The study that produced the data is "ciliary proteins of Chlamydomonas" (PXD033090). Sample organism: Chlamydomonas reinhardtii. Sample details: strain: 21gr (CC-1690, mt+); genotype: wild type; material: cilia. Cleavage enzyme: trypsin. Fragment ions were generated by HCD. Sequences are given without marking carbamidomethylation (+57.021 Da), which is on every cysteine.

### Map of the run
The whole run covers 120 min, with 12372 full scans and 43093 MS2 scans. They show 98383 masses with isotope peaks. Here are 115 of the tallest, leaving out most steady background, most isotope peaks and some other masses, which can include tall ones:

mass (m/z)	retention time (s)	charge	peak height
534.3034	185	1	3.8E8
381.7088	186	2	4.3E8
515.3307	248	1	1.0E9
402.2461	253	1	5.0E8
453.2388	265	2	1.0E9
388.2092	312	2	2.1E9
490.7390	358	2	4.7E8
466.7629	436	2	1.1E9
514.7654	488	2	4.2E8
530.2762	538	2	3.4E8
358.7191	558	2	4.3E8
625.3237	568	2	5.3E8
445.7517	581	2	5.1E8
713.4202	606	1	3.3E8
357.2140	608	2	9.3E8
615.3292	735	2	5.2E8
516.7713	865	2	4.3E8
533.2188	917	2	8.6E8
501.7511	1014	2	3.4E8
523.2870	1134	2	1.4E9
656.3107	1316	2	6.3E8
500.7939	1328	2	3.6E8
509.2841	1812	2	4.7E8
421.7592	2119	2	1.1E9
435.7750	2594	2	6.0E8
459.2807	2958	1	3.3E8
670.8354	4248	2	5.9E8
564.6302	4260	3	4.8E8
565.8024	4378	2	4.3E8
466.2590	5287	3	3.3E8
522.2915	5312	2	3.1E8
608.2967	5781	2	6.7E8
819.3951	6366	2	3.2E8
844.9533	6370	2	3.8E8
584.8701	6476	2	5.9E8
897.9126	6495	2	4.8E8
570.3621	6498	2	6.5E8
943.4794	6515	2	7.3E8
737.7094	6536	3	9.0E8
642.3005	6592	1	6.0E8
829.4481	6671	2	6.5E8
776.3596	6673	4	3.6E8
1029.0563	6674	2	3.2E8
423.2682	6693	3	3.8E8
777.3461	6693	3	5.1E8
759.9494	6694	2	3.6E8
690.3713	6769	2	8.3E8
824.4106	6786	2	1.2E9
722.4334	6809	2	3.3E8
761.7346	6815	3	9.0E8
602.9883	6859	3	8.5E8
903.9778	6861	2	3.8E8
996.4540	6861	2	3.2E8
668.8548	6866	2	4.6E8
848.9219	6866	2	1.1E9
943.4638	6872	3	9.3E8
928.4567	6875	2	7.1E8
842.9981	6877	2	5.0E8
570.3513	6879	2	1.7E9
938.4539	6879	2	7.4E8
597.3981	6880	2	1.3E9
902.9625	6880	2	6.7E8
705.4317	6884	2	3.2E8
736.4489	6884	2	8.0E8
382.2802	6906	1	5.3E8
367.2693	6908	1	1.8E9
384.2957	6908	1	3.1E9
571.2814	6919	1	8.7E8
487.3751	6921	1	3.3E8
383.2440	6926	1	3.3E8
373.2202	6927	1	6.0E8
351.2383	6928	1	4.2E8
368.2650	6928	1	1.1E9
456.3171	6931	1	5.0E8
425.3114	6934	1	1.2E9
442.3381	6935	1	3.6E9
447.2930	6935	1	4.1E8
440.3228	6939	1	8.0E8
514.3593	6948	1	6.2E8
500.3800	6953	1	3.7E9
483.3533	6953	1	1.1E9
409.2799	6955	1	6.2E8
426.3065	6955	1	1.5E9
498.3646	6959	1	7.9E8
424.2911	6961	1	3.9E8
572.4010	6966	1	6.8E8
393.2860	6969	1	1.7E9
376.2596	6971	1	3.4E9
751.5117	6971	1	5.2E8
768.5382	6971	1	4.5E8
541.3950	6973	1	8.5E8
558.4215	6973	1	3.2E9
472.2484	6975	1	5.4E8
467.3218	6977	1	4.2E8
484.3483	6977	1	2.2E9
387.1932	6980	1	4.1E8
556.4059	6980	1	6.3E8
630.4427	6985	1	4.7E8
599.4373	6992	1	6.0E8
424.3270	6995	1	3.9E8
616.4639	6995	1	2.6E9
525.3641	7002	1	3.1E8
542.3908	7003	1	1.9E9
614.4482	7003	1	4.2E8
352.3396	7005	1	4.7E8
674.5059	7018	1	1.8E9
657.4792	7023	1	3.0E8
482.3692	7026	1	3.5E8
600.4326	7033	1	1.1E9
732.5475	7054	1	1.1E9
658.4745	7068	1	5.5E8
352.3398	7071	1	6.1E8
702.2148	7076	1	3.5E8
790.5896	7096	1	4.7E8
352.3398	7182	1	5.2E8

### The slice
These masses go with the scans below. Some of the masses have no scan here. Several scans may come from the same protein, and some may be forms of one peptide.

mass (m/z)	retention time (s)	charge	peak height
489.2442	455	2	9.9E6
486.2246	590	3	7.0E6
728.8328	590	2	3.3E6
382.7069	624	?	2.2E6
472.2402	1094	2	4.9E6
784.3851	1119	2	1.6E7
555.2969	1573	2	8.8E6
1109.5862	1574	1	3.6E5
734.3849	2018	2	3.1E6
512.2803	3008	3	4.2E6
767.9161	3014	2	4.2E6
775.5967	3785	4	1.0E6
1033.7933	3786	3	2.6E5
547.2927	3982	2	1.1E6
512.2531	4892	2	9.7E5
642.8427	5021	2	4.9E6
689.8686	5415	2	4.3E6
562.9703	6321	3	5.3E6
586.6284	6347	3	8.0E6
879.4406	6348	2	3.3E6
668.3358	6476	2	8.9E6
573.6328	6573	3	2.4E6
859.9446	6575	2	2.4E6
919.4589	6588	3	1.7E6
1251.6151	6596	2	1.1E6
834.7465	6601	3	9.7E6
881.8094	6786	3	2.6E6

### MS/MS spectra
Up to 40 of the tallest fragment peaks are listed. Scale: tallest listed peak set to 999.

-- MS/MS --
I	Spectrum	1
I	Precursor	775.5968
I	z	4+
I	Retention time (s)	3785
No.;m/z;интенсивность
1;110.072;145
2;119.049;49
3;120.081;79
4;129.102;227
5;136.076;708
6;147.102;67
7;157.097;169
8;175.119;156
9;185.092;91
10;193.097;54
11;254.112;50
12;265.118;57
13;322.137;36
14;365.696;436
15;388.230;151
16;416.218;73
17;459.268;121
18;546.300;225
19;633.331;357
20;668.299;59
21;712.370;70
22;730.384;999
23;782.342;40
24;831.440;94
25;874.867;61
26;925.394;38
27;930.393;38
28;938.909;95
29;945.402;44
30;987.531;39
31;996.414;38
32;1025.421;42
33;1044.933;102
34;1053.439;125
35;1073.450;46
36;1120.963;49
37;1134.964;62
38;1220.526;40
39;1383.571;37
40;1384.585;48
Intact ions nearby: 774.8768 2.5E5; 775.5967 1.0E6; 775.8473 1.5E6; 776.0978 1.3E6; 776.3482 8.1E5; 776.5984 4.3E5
Fragment assignments: y(1) (175.119) | y(4) (388.230) | y(5) (459.268) | y(6) (546.300) | y(7) (633.331) | y(8) (730.384) | y(8)++ (365.696) | y(9) (831.440) | y(9)++ (416.218) | b(2) (157.097) | b(7) (668.299) | b(8) (782.342) | b(9) (945.402) | b(11) (1073.450) | b(12) (1220.526) | b(16)++ (874.867) | b(17)++ (938.909) | b(18)++ (996.414) | b(20)++ (1053.439) | b(21)++ (1134.964) | y(8)-H2O (712.370) | b(17)-NH3++ (930.393) | b(20)-NH3++ (1044.933) | a(2) (129.102) | internal PS (185.092) | internal YT (265.118) | internal GYT (322.137) | imm. H (110.072) | imm. F (120.081) | imm. Y (136.076)
Candidate: GVSESHANYGAFYHNNQN(+0.98)GGYTPSSAAAAR
Match confidence: probable
Protein: non-specific serine/threonine protein kinase (CHLRE_12g560350v5, A0A2K3D5H6)

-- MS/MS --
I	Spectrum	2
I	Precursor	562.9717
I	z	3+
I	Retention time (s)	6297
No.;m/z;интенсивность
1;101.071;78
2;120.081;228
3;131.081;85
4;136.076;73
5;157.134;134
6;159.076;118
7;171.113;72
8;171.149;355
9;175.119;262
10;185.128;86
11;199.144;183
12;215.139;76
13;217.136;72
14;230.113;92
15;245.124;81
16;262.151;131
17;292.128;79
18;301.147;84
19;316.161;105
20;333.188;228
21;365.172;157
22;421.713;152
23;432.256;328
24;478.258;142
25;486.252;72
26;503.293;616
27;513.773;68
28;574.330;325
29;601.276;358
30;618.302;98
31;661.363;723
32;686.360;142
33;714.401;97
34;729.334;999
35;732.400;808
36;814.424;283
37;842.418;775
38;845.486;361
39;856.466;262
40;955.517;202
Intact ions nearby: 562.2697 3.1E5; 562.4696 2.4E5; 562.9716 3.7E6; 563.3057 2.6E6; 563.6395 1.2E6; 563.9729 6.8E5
Fragment assignments: y(1) (175.119) | y(2) (262.151) | y(3) (333.188) | y(4) (432.256) | y(5) (503.293) | y(6) (574.330) | y(7) (661.363) | y(8) (732.400) | y(9) (845.486) | b(4) (486.252) | b(5) (601.276) | b(6) (729.334) | b(6)++ (365.172) | b(7) (842.418) | b(7)++ (421.713) | b(8)++ (478.258) | b(9)++ (513.773) | y(2)-NH3 (245.124) | y(3)-NH3 (316.161) | a(7) (814.424) | internal AS-CO (131.081) | internal LA-CO (157.134) | internal AS (159.076) | internal AV (171.113) | internal LA (185.128) | internal ASA (230.113) | imm. Q (101.071)
Candidate: RPTMDQILASAAVASR
Match confidence: confident
Protein: non-specific serine/threonine protein kinase (CHLRE_12g560350v5, A0A2K3D5H6)

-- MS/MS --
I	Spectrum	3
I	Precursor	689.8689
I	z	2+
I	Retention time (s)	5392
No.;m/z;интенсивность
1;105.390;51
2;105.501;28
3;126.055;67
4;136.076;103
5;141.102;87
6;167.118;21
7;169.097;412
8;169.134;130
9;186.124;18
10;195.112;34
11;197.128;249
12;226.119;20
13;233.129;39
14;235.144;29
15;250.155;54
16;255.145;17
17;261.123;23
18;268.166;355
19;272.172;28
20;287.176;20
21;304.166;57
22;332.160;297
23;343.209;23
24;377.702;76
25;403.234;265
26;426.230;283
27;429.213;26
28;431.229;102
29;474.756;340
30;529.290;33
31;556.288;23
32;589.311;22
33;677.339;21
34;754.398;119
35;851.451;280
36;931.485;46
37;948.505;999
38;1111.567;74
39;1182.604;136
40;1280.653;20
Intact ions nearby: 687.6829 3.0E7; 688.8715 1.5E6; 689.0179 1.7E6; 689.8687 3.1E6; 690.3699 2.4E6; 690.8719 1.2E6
Fragment assignments: y(2) (272.172) | y(3) (343.209) | y(4) (529.290) | y(6) (754.398) | y(6)++ (377.702) | y(7) (851.451) | y(7)++ (426.230) | y(8) (948.505) | y(8)++ (474.756) | y(9) (1111.567) | y(9)++ (556.288) | y(10) (1182.604) | b(2) (197.128) | b(3) (268.166) | b(4) (431.229) | y(2)-NH3 (255.145) | y(8)-NH3 (931.485) | b(3)-H2O (250.155) | a(2) (169.134) | a(4) (403.234) | internal PA-CO (141.102) | internal PP-CO (167.118) | internal PA (169.097) | internal PP (195.112) | internal PQ (226.119) | internal YP-CO (233.129) | internal YP (261.123) | internal PAY (332.160) | internal PAYP (429.213) | internal PPPQWA (677.339) | imm. Y (136.076)
Candidate: VPAYPPPQWAPR
Match confidence: confident
Protein: non-specific serine/threonine protein kinase (CHLRE_12g560350v5, A0A2K3D5H6)

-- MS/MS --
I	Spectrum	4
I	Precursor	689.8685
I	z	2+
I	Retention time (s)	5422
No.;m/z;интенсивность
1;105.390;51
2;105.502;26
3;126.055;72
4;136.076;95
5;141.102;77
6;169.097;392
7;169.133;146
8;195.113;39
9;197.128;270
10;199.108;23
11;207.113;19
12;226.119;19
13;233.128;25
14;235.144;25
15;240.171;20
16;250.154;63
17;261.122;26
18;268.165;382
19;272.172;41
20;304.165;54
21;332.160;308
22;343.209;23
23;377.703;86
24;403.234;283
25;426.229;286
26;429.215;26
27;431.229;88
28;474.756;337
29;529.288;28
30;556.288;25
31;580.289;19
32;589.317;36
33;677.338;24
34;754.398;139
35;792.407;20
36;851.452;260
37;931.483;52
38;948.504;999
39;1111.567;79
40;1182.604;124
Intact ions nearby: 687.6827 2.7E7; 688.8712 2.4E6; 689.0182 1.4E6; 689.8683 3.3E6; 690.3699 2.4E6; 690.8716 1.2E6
Same precursor as scan 3. The peaks in common include scan 3's y(6)++, y(7), y(7)++, y(8), y(8)++, y(9), y(9)++ and y(10).
Fragment assignments: y(2) (272.172) | y(3) (343.209) | y(4) (529.288) | y(6) (754.398) | y(6)++ (377.703) | y(7) (851.452) | y(7)++ (426.229) | y(8) (948.504) | y(8)++ (474.756) | y(9) (1111.567) | y(9)++ (556.288) | y(10) (1182.604) | b(2) (197.128) | b(3) (268.165) | b(4) (431.229) | y(8)-NH3 (931.483) | b(3)-H2O (250.154) | a(2) (169.133) | a(3) (240.171) | a(4) (403.234) | internal PA-CO (141.102) | internal PA (169.097) | internal PP (195.113) | internal PQ (226.119) | internal YP-CO (233.128) | internal YP (261.122) | internal PAY (332.160) | internal PAYP (429.215) | internal PPQWA (580.289) | internal PPPQWA (677.338) | imm. Y (136.076)
Candidate: VPAYPPPQWAPR
Match confidence: confident
Protein: non-specific serine/threonine protein kinase (CHLRE_12g560350v5, A0A2K3D5H6)

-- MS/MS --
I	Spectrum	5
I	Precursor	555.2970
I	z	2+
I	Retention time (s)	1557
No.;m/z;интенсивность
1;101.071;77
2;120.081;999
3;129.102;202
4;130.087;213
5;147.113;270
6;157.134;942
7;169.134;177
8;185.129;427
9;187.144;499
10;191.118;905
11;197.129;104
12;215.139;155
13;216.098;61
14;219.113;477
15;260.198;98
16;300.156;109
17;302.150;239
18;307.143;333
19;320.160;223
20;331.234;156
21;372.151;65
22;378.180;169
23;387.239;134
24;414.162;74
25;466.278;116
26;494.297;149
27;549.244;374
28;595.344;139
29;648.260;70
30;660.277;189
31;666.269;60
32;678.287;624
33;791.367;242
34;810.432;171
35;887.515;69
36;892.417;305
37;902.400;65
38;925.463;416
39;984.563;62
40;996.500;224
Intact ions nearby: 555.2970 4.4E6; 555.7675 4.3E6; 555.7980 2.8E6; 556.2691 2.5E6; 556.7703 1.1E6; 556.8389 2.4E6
Fragment assignments: y(1) (147.113) | y(2) (260.198) | y(3) (331.234) | y(4) (494.297) | y(5) (595.344) | y(7) (810.432) | y(8) (925.463) | y(9) (996.500) | b(2) (185.129) | b(3) (300.156) | y(1)-H2O (129.102) | y(1)-NH3 (130.087) | a(2) (157.134) | imm. Q (101.071)
Candidate: LADSQTYALK
Match confidence: confident
Protein: non-specific serine/threonine protein kinase (CHLRE_12g560350v5, A0A2K3D5H6)
Likely interfering peptide: AFTIEGNACK (2+, m/z 555.77): b(2) (219.113) | y(2) (307.143) | b(3) (320.160) | y(3) (378.180) | y(5) (549.244) | y(6) (678.287) | y(7) (791.367) | y(8) (892.417)

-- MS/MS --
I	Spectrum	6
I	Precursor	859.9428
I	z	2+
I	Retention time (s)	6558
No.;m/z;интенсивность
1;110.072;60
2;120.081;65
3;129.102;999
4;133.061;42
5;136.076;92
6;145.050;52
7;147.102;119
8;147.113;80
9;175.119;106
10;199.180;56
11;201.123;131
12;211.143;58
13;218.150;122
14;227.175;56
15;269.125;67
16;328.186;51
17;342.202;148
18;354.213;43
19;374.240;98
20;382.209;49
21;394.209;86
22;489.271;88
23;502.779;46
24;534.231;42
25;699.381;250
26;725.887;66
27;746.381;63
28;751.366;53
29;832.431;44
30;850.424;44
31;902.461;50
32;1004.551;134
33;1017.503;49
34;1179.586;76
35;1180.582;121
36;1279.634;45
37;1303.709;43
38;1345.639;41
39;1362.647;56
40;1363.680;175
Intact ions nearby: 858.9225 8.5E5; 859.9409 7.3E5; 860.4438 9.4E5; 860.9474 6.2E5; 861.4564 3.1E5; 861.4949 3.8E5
Fragment assignments: y(1) (147.113) | y(2) (218.150) | y(4) (374.240) | y(5) (489.271) | y(7) (751.366) | y(8) (850.424) | y(13) (1362.647) | b(12) (1345.639) | y(1)-H2O (129.102) | y(8)-H2O (832.431) | a(2) (201.123) | internal PGN (269.125) | internal PGNI (382.209) | imm. F (120.081)
Candidate: DIKPGNIMVFDN(+0.98)GVAK
Match confidence: probable
Protein: non-specific serine/threonine protein kinase (CHLRE_12g560350v5, A0A2K3D5H6)

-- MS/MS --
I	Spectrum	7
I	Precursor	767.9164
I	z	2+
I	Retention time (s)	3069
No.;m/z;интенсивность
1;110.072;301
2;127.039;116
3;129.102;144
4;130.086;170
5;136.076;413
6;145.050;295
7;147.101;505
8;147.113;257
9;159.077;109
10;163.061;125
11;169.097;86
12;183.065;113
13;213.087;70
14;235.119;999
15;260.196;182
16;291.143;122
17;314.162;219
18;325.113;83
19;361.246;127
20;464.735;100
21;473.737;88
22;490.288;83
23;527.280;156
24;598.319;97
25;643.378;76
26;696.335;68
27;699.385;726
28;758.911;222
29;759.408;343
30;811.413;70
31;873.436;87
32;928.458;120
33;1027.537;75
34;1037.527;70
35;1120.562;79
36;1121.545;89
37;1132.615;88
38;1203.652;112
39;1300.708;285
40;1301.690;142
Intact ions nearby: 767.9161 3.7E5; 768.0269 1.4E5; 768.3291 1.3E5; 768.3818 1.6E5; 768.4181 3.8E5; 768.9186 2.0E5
Fragment assignments: y(1) (147.113) | y(2) (260.196) | y(3) (361.246) | y(4) (490.288) | y(11) (1132.615) | y(12) (1203.652) | y(13) (1300.708) | y(14)++ (699.385) | b(2) (235.119) | b(10)++ (473.737) | y(1)-H2O (129.102) | y(1)-NH3 (130.086) | b(3)-H2O (314.162) | b(10)-H2O (928.458) | b(10)-H2O++ (464.735) | b(11)-H2O (1027.537) | precursor-H2O++ (758.911) | precursor-NH3++ (759.408) | internal PA (169.097) | imm. H (110.072)
Candidate: HPPATAGSNLVETIK
Match confidence: confident
Protein: non-specific serine/threonine protein kinase (CHLRE_12g560350v5, A0A2K3D5H6)

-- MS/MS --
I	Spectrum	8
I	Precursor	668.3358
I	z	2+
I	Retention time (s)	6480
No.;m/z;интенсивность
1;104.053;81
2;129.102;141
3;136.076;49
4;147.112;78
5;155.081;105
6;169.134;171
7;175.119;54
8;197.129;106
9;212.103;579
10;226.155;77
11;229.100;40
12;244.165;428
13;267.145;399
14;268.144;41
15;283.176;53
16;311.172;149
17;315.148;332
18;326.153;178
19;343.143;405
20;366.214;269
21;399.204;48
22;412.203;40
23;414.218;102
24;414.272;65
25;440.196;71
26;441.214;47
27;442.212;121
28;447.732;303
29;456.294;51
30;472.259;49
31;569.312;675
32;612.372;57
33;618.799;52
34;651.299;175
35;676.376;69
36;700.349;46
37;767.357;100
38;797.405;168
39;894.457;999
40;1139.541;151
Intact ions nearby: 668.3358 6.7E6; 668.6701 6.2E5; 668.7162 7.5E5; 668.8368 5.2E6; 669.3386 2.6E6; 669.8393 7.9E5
Fragment assignments: y(1) (147.112) | y(2) (244.165) | y(4) (472.259) | y(5) (569.312) | y(6) (700.349) | y(7) (797.405) | y(7)++ (399.204) | y(8) (894.457) | y(8)++ (447.732) | y(11) (1139.541) | y(12)++ (618.799) | b(2) (197.129) | b(4) (311.172) | b(5) (442.212) | b(8) (767.357) | y(1)-H2O (129.102) | a(2) (169.134) | a(3) (226.155) | a(4) (283.176) | a(5) (414.218) | internal PG (155.081) | internal PGG (212.103) | internal MP (229.100) | internal MPP (326.153) | internal PGGM (343.143) | internal PGGMP (440.196) | internal PPMPPM (651.299) | imm. M (104.053)
Candidate: VPGGMPPMPPMPK
Match confidence: confident
Protein: non-specific serine/threonine protein kinase (CHLRE_12g560350v5, A0A2K3D5H6)

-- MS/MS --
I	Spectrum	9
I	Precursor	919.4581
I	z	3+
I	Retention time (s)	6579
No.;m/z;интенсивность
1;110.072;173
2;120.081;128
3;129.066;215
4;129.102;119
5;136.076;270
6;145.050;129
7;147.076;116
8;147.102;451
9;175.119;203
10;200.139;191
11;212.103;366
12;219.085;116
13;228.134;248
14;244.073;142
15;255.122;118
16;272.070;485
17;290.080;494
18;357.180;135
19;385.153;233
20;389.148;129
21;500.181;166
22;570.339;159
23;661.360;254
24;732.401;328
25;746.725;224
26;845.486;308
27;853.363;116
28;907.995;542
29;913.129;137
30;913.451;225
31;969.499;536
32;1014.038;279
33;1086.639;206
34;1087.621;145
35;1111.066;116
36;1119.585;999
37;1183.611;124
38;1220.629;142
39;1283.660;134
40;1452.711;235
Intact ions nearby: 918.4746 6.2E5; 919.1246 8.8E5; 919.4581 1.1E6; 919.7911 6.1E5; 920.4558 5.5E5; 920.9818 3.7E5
Fragment assignments: y(1) (175.119) | y(7) (661.360) | y(8) (732.401) | y(9) (845.486) | y(11) (1086.639) | y(17)++ (907.995) | y(19)++ (1014.038) | y(21)++ (1119.585) | b(2) (290.080) | y(21)-NH3++ (1111.066) | b(2)-H2O (272.070) | b(3)-H2O (385.153) | b(4)-H2O (500.181) | precursor-H2O+++ (913.129) | precursor-NH3+++ (913.451) | internal PN (212.103) | internal CLD (389.148)
Candidate: ECLDPNPDKRPTMDQILASAAVASR selected as M+1
Match confidence: probable
Protein: non-specific serine/threonine protein kinase (CHLRE_12g560350v5, A0A2K3D5H6)

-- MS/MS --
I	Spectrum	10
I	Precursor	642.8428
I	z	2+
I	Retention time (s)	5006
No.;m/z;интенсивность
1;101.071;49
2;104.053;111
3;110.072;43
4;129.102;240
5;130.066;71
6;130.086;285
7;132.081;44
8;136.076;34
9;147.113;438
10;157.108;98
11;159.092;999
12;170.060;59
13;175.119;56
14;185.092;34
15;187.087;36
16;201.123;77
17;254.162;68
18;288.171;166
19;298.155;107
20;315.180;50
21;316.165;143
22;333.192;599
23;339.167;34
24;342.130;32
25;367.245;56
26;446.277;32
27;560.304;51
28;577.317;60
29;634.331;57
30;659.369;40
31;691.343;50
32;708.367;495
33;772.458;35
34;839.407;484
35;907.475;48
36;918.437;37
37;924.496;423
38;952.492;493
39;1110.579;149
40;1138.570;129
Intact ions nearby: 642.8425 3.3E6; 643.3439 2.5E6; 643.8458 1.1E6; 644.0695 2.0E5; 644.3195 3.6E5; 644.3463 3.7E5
Fragment assignments: y(1) (147.113) | y(2) (333.192) | y(3) (446.277) | y(4) (577.317) | y(7) (918.437) | b(2) (254.162) | b(3) (367.245) | b(6) (708.367) | b(7) (839.407) | b(8) (952.492) | b(9) (1138.570) | y(1)-H2O (129.102) | y(1)-NH3 (130.086) | y(2)-H2O (315.180) | y(2)-NH3 (316.165) | b(5)-H2O++ (288.171) | b(6)-NH3 (691.343) | a(8) (924.496) | a(9) (1110.579) | precursor-NH3++ (634.331) | internal PED (342.130) | imm. M (104.053) | imm. W (159.092)
Candidate: RPLPEDMIWK
Match confidence: confident
Protein: non-specific serine/threonine protein kinase (CHLRE_12g560350v5, A0A2K3D5H6)

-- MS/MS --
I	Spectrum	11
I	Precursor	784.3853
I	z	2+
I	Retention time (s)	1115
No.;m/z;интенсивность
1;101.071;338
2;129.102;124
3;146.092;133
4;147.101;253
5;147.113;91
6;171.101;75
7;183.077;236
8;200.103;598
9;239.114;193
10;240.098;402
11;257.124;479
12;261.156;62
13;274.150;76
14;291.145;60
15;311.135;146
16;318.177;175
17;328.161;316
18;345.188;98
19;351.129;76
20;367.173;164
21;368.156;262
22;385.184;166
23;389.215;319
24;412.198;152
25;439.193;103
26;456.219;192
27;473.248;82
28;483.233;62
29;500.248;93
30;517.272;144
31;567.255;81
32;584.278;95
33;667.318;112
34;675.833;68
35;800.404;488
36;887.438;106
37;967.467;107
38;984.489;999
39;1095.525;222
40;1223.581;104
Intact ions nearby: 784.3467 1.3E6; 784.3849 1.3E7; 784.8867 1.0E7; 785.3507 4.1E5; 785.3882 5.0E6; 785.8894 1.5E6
Fragment assignments: y(1) (147.113) | y(2) (261.156) | y(3) (318.177) | y(4) (389.215) | y(5) (517.272) | y(7) (800.404) | y(8) (887.438) | y(9) (984.489) | b(2) (200.103) | b(3) (328.161) | b(4) (456.219) | b(5) (584.278) | y(1)-H2O (129.102) | y(5)-NH3 (500.248) | y(9)-NH3 (967.467) | y(10)-NH3 (1095.525) | y(11)-NH3 (1223.581) | y(12)-H2O++ (675.833) | b(2)-NH3 (183.077) | b(3)-NH3 (311.135) | b(4)-NH3 (439.193) | b(5)-NH3 (567.255) | internal QQ (257.124) | internal QQQ (385.184) | internal PWQ (412.198) | internal PWQA (483.233) | internal PSPWQA (667.318) | imm. Q (101.071)
Candidate: AQQQQPSPWQAGNK
Match confidence: confident
Protein: non-specific serine/threonine protein kinase (CHLRE_12g560350v5, A0A2K3D5H6)

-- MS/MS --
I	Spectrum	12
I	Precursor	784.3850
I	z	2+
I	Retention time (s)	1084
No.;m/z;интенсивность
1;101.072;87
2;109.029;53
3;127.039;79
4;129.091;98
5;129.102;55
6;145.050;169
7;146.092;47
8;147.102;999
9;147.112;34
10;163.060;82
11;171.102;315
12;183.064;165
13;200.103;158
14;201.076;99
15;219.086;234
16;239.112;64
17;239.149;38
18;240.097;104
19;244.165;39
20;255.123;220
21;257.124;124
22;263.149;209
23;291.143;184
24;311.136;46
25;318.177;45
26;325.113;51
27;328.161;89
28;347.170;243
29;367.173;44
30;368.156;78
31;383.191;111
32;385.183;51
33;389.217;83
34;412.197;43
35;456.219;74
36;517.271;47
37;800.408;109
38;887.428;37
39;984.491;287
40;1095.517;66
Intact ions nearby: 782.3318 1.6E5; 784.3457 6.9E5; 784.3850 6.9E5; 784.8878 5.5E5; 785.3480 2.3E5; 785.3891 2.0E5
The same precursor as scan 11. Recurring here: scan 11's b(4), y(1), y(3), y(4), y(5), y(7), y(8) and y(9).
Fragment assignments: y(1) (147.112) | y(3) (318.177) | y(4) (389.217) | y(5) (517.271) | y(7) (800.408) | y(8) (887.428) | y(9) (984.491) | b(2) (200.103) | b(3) (328.161) | b(4) (456.219) | y(1)-H2O (129.102) | y(10)-NH3 (1095.517) | b(3)-NH3 (311.136) | internal QAG (257.124) | internal QQQ (385.183) | internal PWQ (412.197) | imm. Q (101.072)
Candidate: AQQQQPSPWQAGNK
Match confidence: confident
Protein: non-specific serine/threonine protein kinase (CHLRE_12g560350v5, A0A2K3D5H6)

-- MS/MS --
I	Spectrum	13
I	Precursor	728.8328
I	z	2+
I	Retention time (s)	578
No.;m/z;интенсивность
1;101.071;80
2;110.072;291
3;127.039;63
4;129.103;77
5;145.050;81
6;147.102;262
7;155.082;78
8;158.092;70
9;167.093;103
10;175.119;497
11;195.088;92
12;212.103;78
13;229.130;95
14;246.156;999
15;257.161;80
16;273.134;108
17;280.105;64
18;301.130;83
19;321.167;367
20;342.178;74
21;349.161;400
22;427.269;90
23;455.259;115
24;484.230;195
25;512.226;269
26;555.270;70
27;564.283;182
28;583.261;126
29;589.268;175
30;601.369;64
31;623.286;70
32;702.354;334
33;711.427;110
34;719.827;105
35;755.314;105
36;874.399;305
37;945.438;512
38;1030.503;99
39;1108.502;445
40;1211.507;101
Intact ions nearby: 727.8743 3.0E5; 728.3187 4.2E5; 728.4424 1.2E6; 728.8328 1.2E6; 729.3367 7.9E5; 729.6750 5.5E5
Fragment assignments: y(1) (175.119) | y(2) (246.156) | y(7) (589.268) | y(8) (702.354) | y(10) (874.399) | y(11) (945.438) | y(12) (1108.502) | y(13)++ (623.286) | b(2) (155.082) | b(3) (212.103) | b(4) (349.161) | b(5) (512.226) | b(6) (583.261) | b(8) (755.314) | b(14) (1211.507) | y(1)-NH3 (158.092) | y(2)-NH3 (229.130) | a(4) (321.167) | a(5) (484.230) | a(6) (555.270) | precursor-H2O++ (719.827) | internal GH-CO (167.093) | internal GH (195.088) | internal HY-CO (273.134) | internal HY (301.130) | imm. H (110.072)
Candidate: PGGHYAGDLGGGGDAR
Match confidence: confident
Protein: non-specific serine/threonine protein kinase (CHLRE_12g560350v5, A0A2K3D5H6)

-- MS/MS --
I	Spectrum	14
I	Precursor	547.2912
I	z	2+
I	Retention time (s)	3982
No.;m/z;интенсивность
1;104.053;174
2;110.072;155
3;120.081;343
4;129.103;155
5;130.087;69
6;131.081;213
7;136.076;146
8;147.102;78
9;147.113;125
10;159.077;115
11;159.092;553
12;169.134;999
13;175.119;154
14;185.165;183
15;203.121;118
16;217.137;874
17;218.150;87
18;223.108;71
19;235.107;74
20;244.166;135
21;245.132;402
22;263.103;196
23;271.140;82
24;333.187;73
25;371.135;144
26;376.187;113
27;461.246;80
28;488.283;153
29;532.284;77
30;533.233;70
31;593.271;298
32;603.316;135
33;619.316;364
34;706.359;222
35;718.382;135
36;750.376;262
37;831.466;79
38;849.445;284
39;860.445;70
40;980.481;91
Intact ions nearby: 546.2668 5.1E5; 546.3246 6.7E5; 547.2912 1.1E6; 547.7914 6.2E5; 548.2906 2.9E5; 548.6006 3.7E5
Fragment assignments: y(1) (147.113) | y(2) (218.150) | y(5) (488.283) | y(6) (603.316) | y(7) (750.376) | y(8) (849.445) | y(9) (980.481) | b(2) (245.132) | y(1)-H2O (129.103) | y(1)-NH3 (130.087) | a(2) (217.137) | internal NGV (271.140) | imm. M (104.053) | imm. F (120.081)
Candidate: IMVFDNGVAK
Match confidence: confident
Protein: non-specific serine/threonine protein kinase (CHLRE_12g560350v5, A0A2K3D5H6)

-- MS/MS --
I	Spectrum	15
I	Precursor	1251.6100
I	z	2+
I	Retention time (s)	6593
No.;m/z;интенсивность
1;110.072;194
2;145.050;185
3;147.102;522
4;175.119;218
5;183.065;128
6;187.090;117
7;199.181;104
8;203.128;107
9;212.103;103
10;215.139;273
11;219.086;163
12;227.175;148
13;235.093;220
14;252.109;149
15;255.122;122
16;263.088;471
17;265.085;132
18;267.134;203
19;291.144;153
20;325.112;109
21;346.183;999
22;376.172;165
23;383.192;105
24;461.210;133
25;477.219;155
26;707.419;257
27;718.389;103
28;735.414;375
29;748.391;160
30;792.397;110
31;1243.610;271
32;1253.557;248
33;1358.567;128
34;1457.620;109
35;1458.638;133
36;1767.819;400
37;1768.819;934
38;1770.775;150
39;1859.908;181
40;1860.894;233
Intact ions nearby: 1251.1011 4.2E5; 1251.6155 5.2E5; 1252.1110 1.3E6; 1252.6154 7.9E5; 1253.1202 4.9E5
Fragment assignments: y(1) (175.119) | y(3) (346.183) | y(4) (461.210) | y(7) (792.397) | y(11) (1358.567) | y(15) (1767.819) | b(2) (227.175) | b(7) (735.414) | b(7)-NH3 (718.389) | a(2) (199.181) | a(7) (707.419) | imm. H (110.072)
Candidate: LLASVNHPNVVCYNEAFLDGNR
Match confidence: probable
Protein: non-specific serine/threonine protein kinase (CHLRE_12g560350v5, A0A2K3D5H6)

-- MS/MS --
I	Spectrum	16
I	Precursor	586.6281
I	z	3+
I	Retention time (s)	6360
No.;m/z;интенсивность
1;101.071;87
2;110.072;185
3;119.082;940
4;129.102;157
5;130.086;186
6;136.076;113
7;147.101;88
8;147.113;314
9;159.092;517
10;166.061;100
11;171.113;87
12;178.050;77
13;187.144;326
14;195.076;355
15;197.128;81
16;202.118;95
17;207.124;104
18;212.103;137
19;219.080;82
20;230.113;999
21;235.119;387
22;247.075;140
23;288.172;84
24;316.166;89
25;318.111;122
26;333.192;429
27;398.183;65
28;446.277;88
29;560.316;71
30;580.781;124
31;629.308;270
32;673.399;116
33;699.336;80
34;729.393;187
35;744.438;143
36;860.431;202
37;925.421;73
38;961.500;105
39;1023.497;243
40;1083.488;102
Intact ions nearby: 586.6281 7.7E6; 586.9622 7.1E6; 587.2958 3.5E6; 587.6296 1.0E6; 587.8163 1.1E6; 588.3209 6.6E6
Fragment assignments: y(1) (147.113) | y(2) (333.192) | y(3) (446.277) | y(6) (729.393) | y(7) (860.431) | y(8) (1023.497) | y(9)++ (580.781) | y(10)++ (629.308) | b(2) (230.113) | y(1)-H2O (129.102) | y(1)-NH3 (130.086) | y(2)-NH3 (316.166) | y(12)-H2O++ (699.336) | b(2)-H2O (212.103) | a(2) (202.118) | internal IG (171.113) | internal PH-CO (207.124) | internal PH (235.119) | internal PHY (398.183) | imm. Q (101.071) | imm. H (110.072) | imm. Y (136.076) | imm. W (159.092)
Candidate: TQIGTPHYMGPEIWK
Match confidence: confident
Protein: non-specific serine/threonine protein kinase (CHLRE_12g560350v5, A0A2K3D5H6)

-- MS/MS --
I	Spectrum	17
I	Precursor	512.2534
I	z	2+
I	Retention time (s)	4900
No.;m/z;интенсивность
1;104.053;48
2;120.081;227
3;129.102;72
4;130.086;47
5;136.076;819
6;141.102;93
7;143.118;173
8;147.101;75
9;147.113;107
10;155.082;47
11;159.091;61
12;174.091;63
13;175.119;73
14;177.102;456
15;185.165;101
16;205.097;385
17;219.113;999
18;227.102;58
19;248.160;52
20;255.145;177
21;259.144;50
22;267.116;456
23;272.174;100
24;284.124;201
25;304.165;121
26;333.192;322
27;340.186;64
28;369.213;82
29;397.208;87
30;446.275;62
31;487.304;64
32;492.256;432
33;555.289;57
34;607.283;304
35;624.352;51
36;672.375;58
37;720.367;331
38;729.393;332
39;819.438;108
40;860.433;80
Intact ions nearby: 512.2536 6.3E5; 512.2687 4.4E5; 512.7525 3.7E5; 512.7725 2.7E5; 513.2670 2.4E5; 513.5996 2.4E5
Relative to scan 16, the neutral mass is about 734.37 Da lighter. The peaks in common include that scan's y(1), y(2), y(3), y(6) and y(7).
Fragment assignments: y(1) (147.113) | y(2) (333.192) | y(3) (446.275) | y(5) (672.375) | y(6) (729.393) | y(7) (860.433) | y(1)-H2O (129.102) | y(1)-NH3 (130.086) | a(2) (267.116) | internal GPE (284.124) | internal PEI (340.186) | internal GPEI (397.208) | imm. M (104.053) | imm. Y (136.076) | imm. W (159.091)
Candidate: YMGPEIWK
Match confidence: confident
Protein: non-specific serine/threonine protein kinase (CHLRE_12g560350v5, A0A2K3D5H6)

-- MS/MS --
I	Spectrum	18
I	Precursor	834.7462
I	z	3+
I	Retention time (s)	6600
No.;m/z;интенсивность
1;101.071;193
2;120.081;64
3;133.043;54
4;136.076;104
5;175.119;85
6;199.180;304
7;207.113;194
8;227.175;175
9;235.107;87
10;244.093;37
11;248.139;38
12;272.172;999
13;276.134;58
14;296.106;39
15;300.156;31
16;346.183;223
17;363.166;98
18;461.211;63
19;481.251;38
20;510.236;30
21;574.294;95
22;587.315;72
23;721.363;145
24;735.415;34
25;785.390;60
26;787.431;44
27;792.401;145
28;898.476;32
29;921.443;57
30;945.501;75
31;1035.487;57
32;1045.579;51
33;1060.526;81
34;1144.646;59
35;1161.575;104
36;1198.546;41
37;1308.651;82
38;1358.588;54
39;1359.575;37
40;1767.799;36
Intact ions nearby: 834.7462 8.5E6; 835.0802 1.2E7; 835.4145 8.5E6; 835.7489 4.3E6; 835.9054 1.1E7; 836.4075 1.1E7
The same neutral mass as scan 15, in a different charge state and at about the same time. Shared peaks include that scan's b(2), b(7), y(1), y(3), y(4), y(7), y(11) and y(15).
Fragment assignments: y(1) (175.119) | y(3) (346.183) | y(4) (461.211) | y(5) (574.294) | y(6) (721.363) | y(7) (792.401) | y(8) (921.443) | y(9) (1035.487) | y(10) (1198.546) | y(11) (1358.588) | y(15) (1767.799) | b(2) (227.175) | b(7) (735.415) | b(10) (1045.579) | b(11) (1144.646) | a(2) (199.180) | internal NE (244.093) | imm. F (120.081) | imm. C(cam) (133.043) | imm. Y (136.076)
Candidate: LLASVNHPNVVCYNEAFLDGNR
Match confidence: confident
Protein: non-specific serine/threonine protein kinase (CHLRE_12g560350v5, A0A2K3D5H6)

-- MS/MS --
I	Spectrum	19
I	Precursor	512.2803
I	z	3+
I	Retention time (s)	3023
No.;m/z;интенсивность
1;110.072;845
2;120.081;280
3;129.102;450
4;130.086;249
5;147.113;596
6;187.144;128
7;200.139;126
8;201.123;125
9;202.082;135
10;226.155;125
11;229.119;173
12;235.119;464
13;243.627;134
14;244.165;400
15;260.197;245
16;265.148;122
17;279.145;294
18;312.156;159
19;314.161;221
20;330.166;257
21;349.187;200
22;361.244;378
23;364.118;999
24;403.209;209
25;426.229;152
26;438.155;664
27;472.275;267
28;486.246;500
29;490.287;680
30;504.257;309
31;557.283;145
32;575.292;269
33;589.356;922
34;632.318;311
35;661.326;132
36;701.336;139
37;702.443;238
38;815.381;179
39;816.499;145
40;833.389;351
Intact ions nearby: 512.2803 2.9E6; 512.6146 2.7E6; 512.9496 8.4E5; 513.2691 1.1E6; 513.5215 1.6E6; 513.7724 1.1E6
The same neutral mass as scan 7, at another charge. The peaks in common include that scan's b(2), y(1), y(2), y(3) and y(4).
Fragment assignments: y(1) (147.113) | y(2) (260.197) | y(3) (361.244) | y(4) (490.287) | y(5) (589.356) | y(6) (702.443) | b(2) (235.119) | b(4) (403.209) | b(5) (504.257) | b(6) (575.292) | b(7) (632.318) | b(9) (833.389) | y(1)-H2O (129.102) | y(1)-NH3 (130.086) | y(4)-H2O (472.275) | b(3)-H2O (314.161) | b(5)-H2O (486.246) | b(5)-H2O++ (243.627) | b(6)-H2O (557.283) | b(6)-H2O++ (279.145) | b(8)-H2O (701.336) | b(9)-H2O (815.381) | internal VE-CO (201.123) | internal SN (202.082) | internal VE (229.119) | internal VET-H2O (312.156) | internal VET (330.166) | imm. H (110.072)
Candidate: HPPATAGSNLVETIK
Match confidence: confident
Protein: non-specific serine/threonine protein kinase (CHLRE_12g560350v5, A0A2K3D5H6)

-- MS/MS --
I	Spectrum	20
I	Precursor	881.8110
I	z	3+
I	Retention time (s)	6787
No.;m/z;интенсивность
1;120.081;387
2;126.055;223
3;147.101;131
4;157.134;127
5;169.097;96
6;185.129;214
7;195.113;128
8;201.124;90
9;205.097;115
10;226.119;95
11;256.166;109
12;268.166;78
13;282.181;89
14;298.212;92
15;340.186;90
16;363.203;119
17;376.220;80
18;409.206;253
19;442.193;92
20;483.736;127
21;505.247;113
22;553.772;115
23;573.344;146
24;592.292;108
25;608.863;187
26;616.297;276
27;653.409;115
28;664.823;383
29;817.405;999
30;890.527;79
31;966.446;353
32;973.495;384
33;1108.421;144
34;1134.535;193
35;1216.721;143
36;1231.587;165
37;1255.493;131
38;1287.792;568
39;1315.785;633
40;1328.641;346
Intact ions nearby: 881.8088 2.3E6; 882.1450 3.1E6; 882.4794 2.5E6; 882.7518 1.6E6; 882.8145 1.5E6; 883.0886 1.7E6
Fragment assignments: y(1) (205.097) | y(10) (966.446) | y(12) (1134.535) | y(13) (1231.587) | y(13)++ (616.297) | y(14) (1328.641) | y(14)++ (664.823) | b(2) (185.129) | b(3) (256.166) | b(7) (653.409) | b(12)++ (573.344) | b(13) (1216.721) | b(13)++ (608.863) | b(14) (1315.785) | a(2) (157.134) | a(14) (1287.792) | internal PA (169.097) | internal PP (195.113) | internal AVP (268.166) | internal PAL (282.181) | internal PPPA (363.203)
Candidate: LAAAGLRPPALNAVPPPAPPSHGGASAW
Match confidence: probable
Protein: non-specific serine/threonine protein kinase (CHLRE_12g560350v5, A0A2K3D5H6)

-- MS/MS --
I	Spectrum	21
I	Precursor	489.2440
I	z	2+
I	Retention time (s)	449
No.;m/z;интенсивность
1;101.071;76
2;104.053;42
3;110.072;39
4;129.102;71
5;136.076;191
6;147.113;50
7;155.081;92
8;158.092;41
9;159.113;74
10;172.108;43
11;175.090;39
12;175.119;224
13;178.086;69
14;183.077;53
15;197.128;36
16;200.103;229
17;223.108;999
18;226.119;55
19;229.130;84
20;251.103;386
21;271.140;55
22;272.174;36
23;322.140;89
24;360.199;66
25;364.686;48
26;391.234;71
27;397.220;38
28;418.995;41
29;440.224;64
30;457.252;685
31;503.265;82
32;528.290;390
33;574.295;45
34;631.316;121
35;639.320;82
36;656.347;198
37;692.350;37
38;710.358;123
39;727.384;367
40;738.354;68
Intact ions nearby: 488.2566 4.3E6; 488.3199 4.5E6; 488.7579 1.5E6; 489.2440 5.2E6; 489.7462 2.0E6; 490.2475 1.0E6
Fragment assignments: y(1) (175.119) | y(4) (360.199) | y(5) (457.252) | y(5)++ (229.130) | y(6) (528.290) | y(7) (656.347) | y(8) (727.384) | b(2) (251.103) | b(3) (322.140) | y(1)-NH3 (158.092) | y(5)-NH3 (440.224) | y(7)-NH3 (639.320) | y(8)-NH3 (710.358) | a(2) (223.108) | internal PG (155.081) | internal AQ-CO (172.108) | internal AQ (200.103) | internal APG (226.119) | internal AQA (271.140) | imm. Q (101.071) | imm. Y (136.076)
Candidate: SYAQAPGAGR
Match confidence: confident
Protein: non-specific serine/threonine protein kinase (CHLRE_12g560350v5, A0A2K3D5H6)

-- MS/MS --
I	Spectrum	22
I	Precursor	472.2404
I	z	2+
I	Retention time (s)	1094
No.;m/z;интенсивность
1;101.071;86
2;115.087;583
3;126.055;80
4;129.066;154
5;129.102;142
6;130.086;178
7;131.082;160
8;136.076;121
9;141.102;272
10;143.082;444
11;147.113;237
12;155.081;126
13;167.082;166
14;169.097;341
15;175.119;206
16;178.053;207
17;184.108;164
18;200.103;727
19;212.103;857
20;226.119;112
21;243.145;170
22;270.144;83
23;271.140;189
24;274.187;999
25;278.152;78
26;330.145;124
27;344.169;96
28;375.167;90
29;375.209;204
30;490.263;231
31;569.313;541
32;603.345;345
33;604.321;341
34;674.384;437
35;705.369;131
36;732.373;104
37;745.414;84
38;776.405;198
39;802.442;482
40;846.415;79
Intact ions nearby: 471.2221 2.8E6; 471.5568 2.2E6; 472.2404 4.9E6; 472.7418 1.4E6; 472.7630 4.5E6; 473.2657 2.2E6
Fragment assignments: y(1) (147.113) | y(2) (278.152) | y(3) (375.209) | y(5) (569.313) | y(6) (732.373) | y(7) (846.415) | b(2) (212.103) | b(3) (375.167) | y(1)-H2O (129.102) | y(1)-NH3 (130.086) | a(2) (184.108) | imm. Y (136.076)
Candidate: PNYPPPMK
Match confidence: confident
Protein: non-specific serine/threonine protein kinase (CHLRE_12g560350v5, A0A2K3D5H6)

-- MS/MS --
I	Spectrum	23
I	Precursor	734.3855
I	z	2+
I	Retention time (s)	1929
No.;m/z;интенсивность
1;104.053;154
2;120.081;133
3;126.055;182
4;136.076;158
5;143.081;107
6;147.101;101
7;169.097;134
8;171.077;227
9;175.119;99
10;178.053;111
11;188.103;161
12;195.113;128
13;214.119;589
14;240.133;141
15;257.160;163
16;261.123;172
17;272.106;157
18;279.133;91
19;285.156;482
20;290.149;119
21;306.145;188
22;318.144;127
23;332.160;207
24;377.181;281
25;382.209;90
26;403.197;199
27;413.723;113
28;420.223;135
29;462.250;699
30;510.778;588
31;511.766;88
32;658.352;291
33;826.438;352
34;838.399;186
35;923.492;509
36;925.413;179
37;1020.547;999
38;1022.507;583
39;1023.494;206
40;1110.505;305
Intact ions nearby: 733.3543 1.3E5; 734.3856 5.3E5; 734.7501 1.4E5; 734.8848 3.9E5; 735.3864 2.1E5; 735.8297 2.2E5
Fragment assignments: y(8) (658.352) | y(10) (826.438) | y(10)++ (413.723) | y(11) (923.492) | y(11)++ (462.250) | y(12) (1020.547) | y(12)++ (510.778) | b(2) (143.081) | b(3) (214.119) | b(4) (285.156) | a(4) (257.160) | internal PA (169.097) | internal PP (195.113) | internal YP (261.123) | internal AAY (306.145) | internal AYP (332.160) | internal AAAY (377.181) | internal AAYP (403.197) | imm. Y (136.076)
Candidate: AAAAYPPPAPSAAAGGK
Match confidence: probable
Protein: non-specific serine/threonine protein kinase (CHLRE_12g560350v5, A0A2K3D5H6)

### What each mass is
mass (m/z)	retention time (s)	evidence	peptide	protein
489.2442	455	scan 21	SYAQAPGAGR	non-specific serine/threonine protein kinase (A0A2K3D5H6)
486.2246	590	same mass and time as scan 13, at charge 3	PGGHYAGDLGGGGDAR	non-specific serine/threonine protein kinase (A0A2K3D5H6)
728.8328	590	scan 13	PGGHYAGDLGGGGDAR	non-specific serine/threonine protein kinase (A0A2K3D5H6)
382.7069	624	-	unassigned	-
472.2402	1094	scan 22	PNYPPPMK	non-specific serine/threonine protein kinase (A0A2K3D5H6)
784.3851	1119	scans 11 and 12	AQQQQPSPWQAGNK	non-specific serine/threonine protein kinase (A0A2K3D5H6)
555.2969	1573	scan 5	LADSQTYALK	non-specific serine/threonine protein kinase (A0A2K3D5H6)
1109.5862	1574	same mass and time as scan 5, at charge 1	LADSQTYALK	non-specific serine/threonine protein kinase (A0A2K3D5H6)
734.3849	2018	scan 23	AAAAYPPPAPSAAAGGK	non-specific serine/threonine protein kinase (A0A2K3D5H6)
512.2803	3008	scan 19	HPPATAGSNLVETIK	non-specific serine/threonine protein kinase (A0A2K3D5H6)
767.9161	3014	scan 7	HPPATAGSNLVETIK	non-specific serine/threonine protein kinase (A0A2K3D5H6)
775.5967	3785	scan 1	GVSESHANYGAFYHNNQN(+0.98)GGYTPSSAAAAR	non-specific serine/threonine protein kinase (A0A2K3D5H6)
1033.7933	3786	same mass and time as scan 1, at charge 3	GVSESHANYGAFYHNNQN(+0.98)GGYTPSSAAAAR	non-specific serine/threonine protein kinase (A0A2K3D5H6)
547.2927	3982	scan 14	IMVFDNGVAK	non-specific serine/threonine protein kinase (A0A2K3D5H6)
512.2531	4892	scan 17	YMGPEIWK	non-specific serine/threonine protein kinase (A0A2K3D5H6)
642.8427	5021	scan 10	RPLPEDMIWK	non-specific serine/threonine protein kinase (A0A2K3D5H6)
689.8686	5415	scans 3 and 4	VPAYPPPQWAPR	non-specific serine/threonine protein kinase (A0A2K3D5H6)
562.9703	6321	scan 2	RPTMDQILASAAVASR	non-specific serine/threonine protein kinase (A0A2K3D5H6)
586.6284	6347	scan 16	TQIGTPHYMGPEIWK	non-specific serine/threonine protein kinase (A0A2K3D5H6)
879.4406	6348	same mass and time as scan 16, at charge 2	TQIGTPHYMGPEIWK	non-specific serine/threonine protein kinase (A0A2K3D5H6)
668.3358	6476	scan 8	VPGGMPPMPPMPK	non-specific serine/threonine protein kinase (A0A2K3D5H6)
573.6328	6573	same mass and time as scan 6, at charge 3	DIKPGNIMVFDN(+0.98)GVAK	non-specific serine/threonine protein kinase (A0A2K3D5H6)
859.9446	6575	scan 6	DIKPGNIMVFDN(+0.98)GVAK	non-specific serine/threonine protein kinase (A0A2K3D5H6)
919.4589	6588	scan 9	ECLDPNPDKRPTMDQILASAAVASR selected as M+1	non-specific serine/threonine protein kinase (A0A2K3D5H6)
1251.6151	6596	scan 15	LLASVNHPNVVCYNEAFLDGNR	non-specific serine/threonine protein kinase (A0A2K3D5H6)
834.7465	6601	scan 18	LLASVNHPNVVCYNEAFLDGNR	non-specific serine/threonine protein kinase (A0A2K3D5H6)
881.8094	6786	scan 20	LAAAGLRPPALNAVPPPAPPSHGGASAW	non-specific serine/threonine protein kinase (A0A2K3D5H6)

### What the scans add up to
- Scans 1, 2, 3, 4, 5, 6, 7, 8, 9, 10, 11, 12, 13, 14, 15, 16, 17, 18, 19, 20, 21, 22 and 23: 19 peptides of non-specific serine/threonine protein kinase (CHLRE_12g560350v5, A0A2K3D5H6). These scans cover residues 31-40, 61-82, 107-116, 137-152, 170-184, 245-269, 279-293, 368-405, 431-512 and 624-651 of its 656 residues.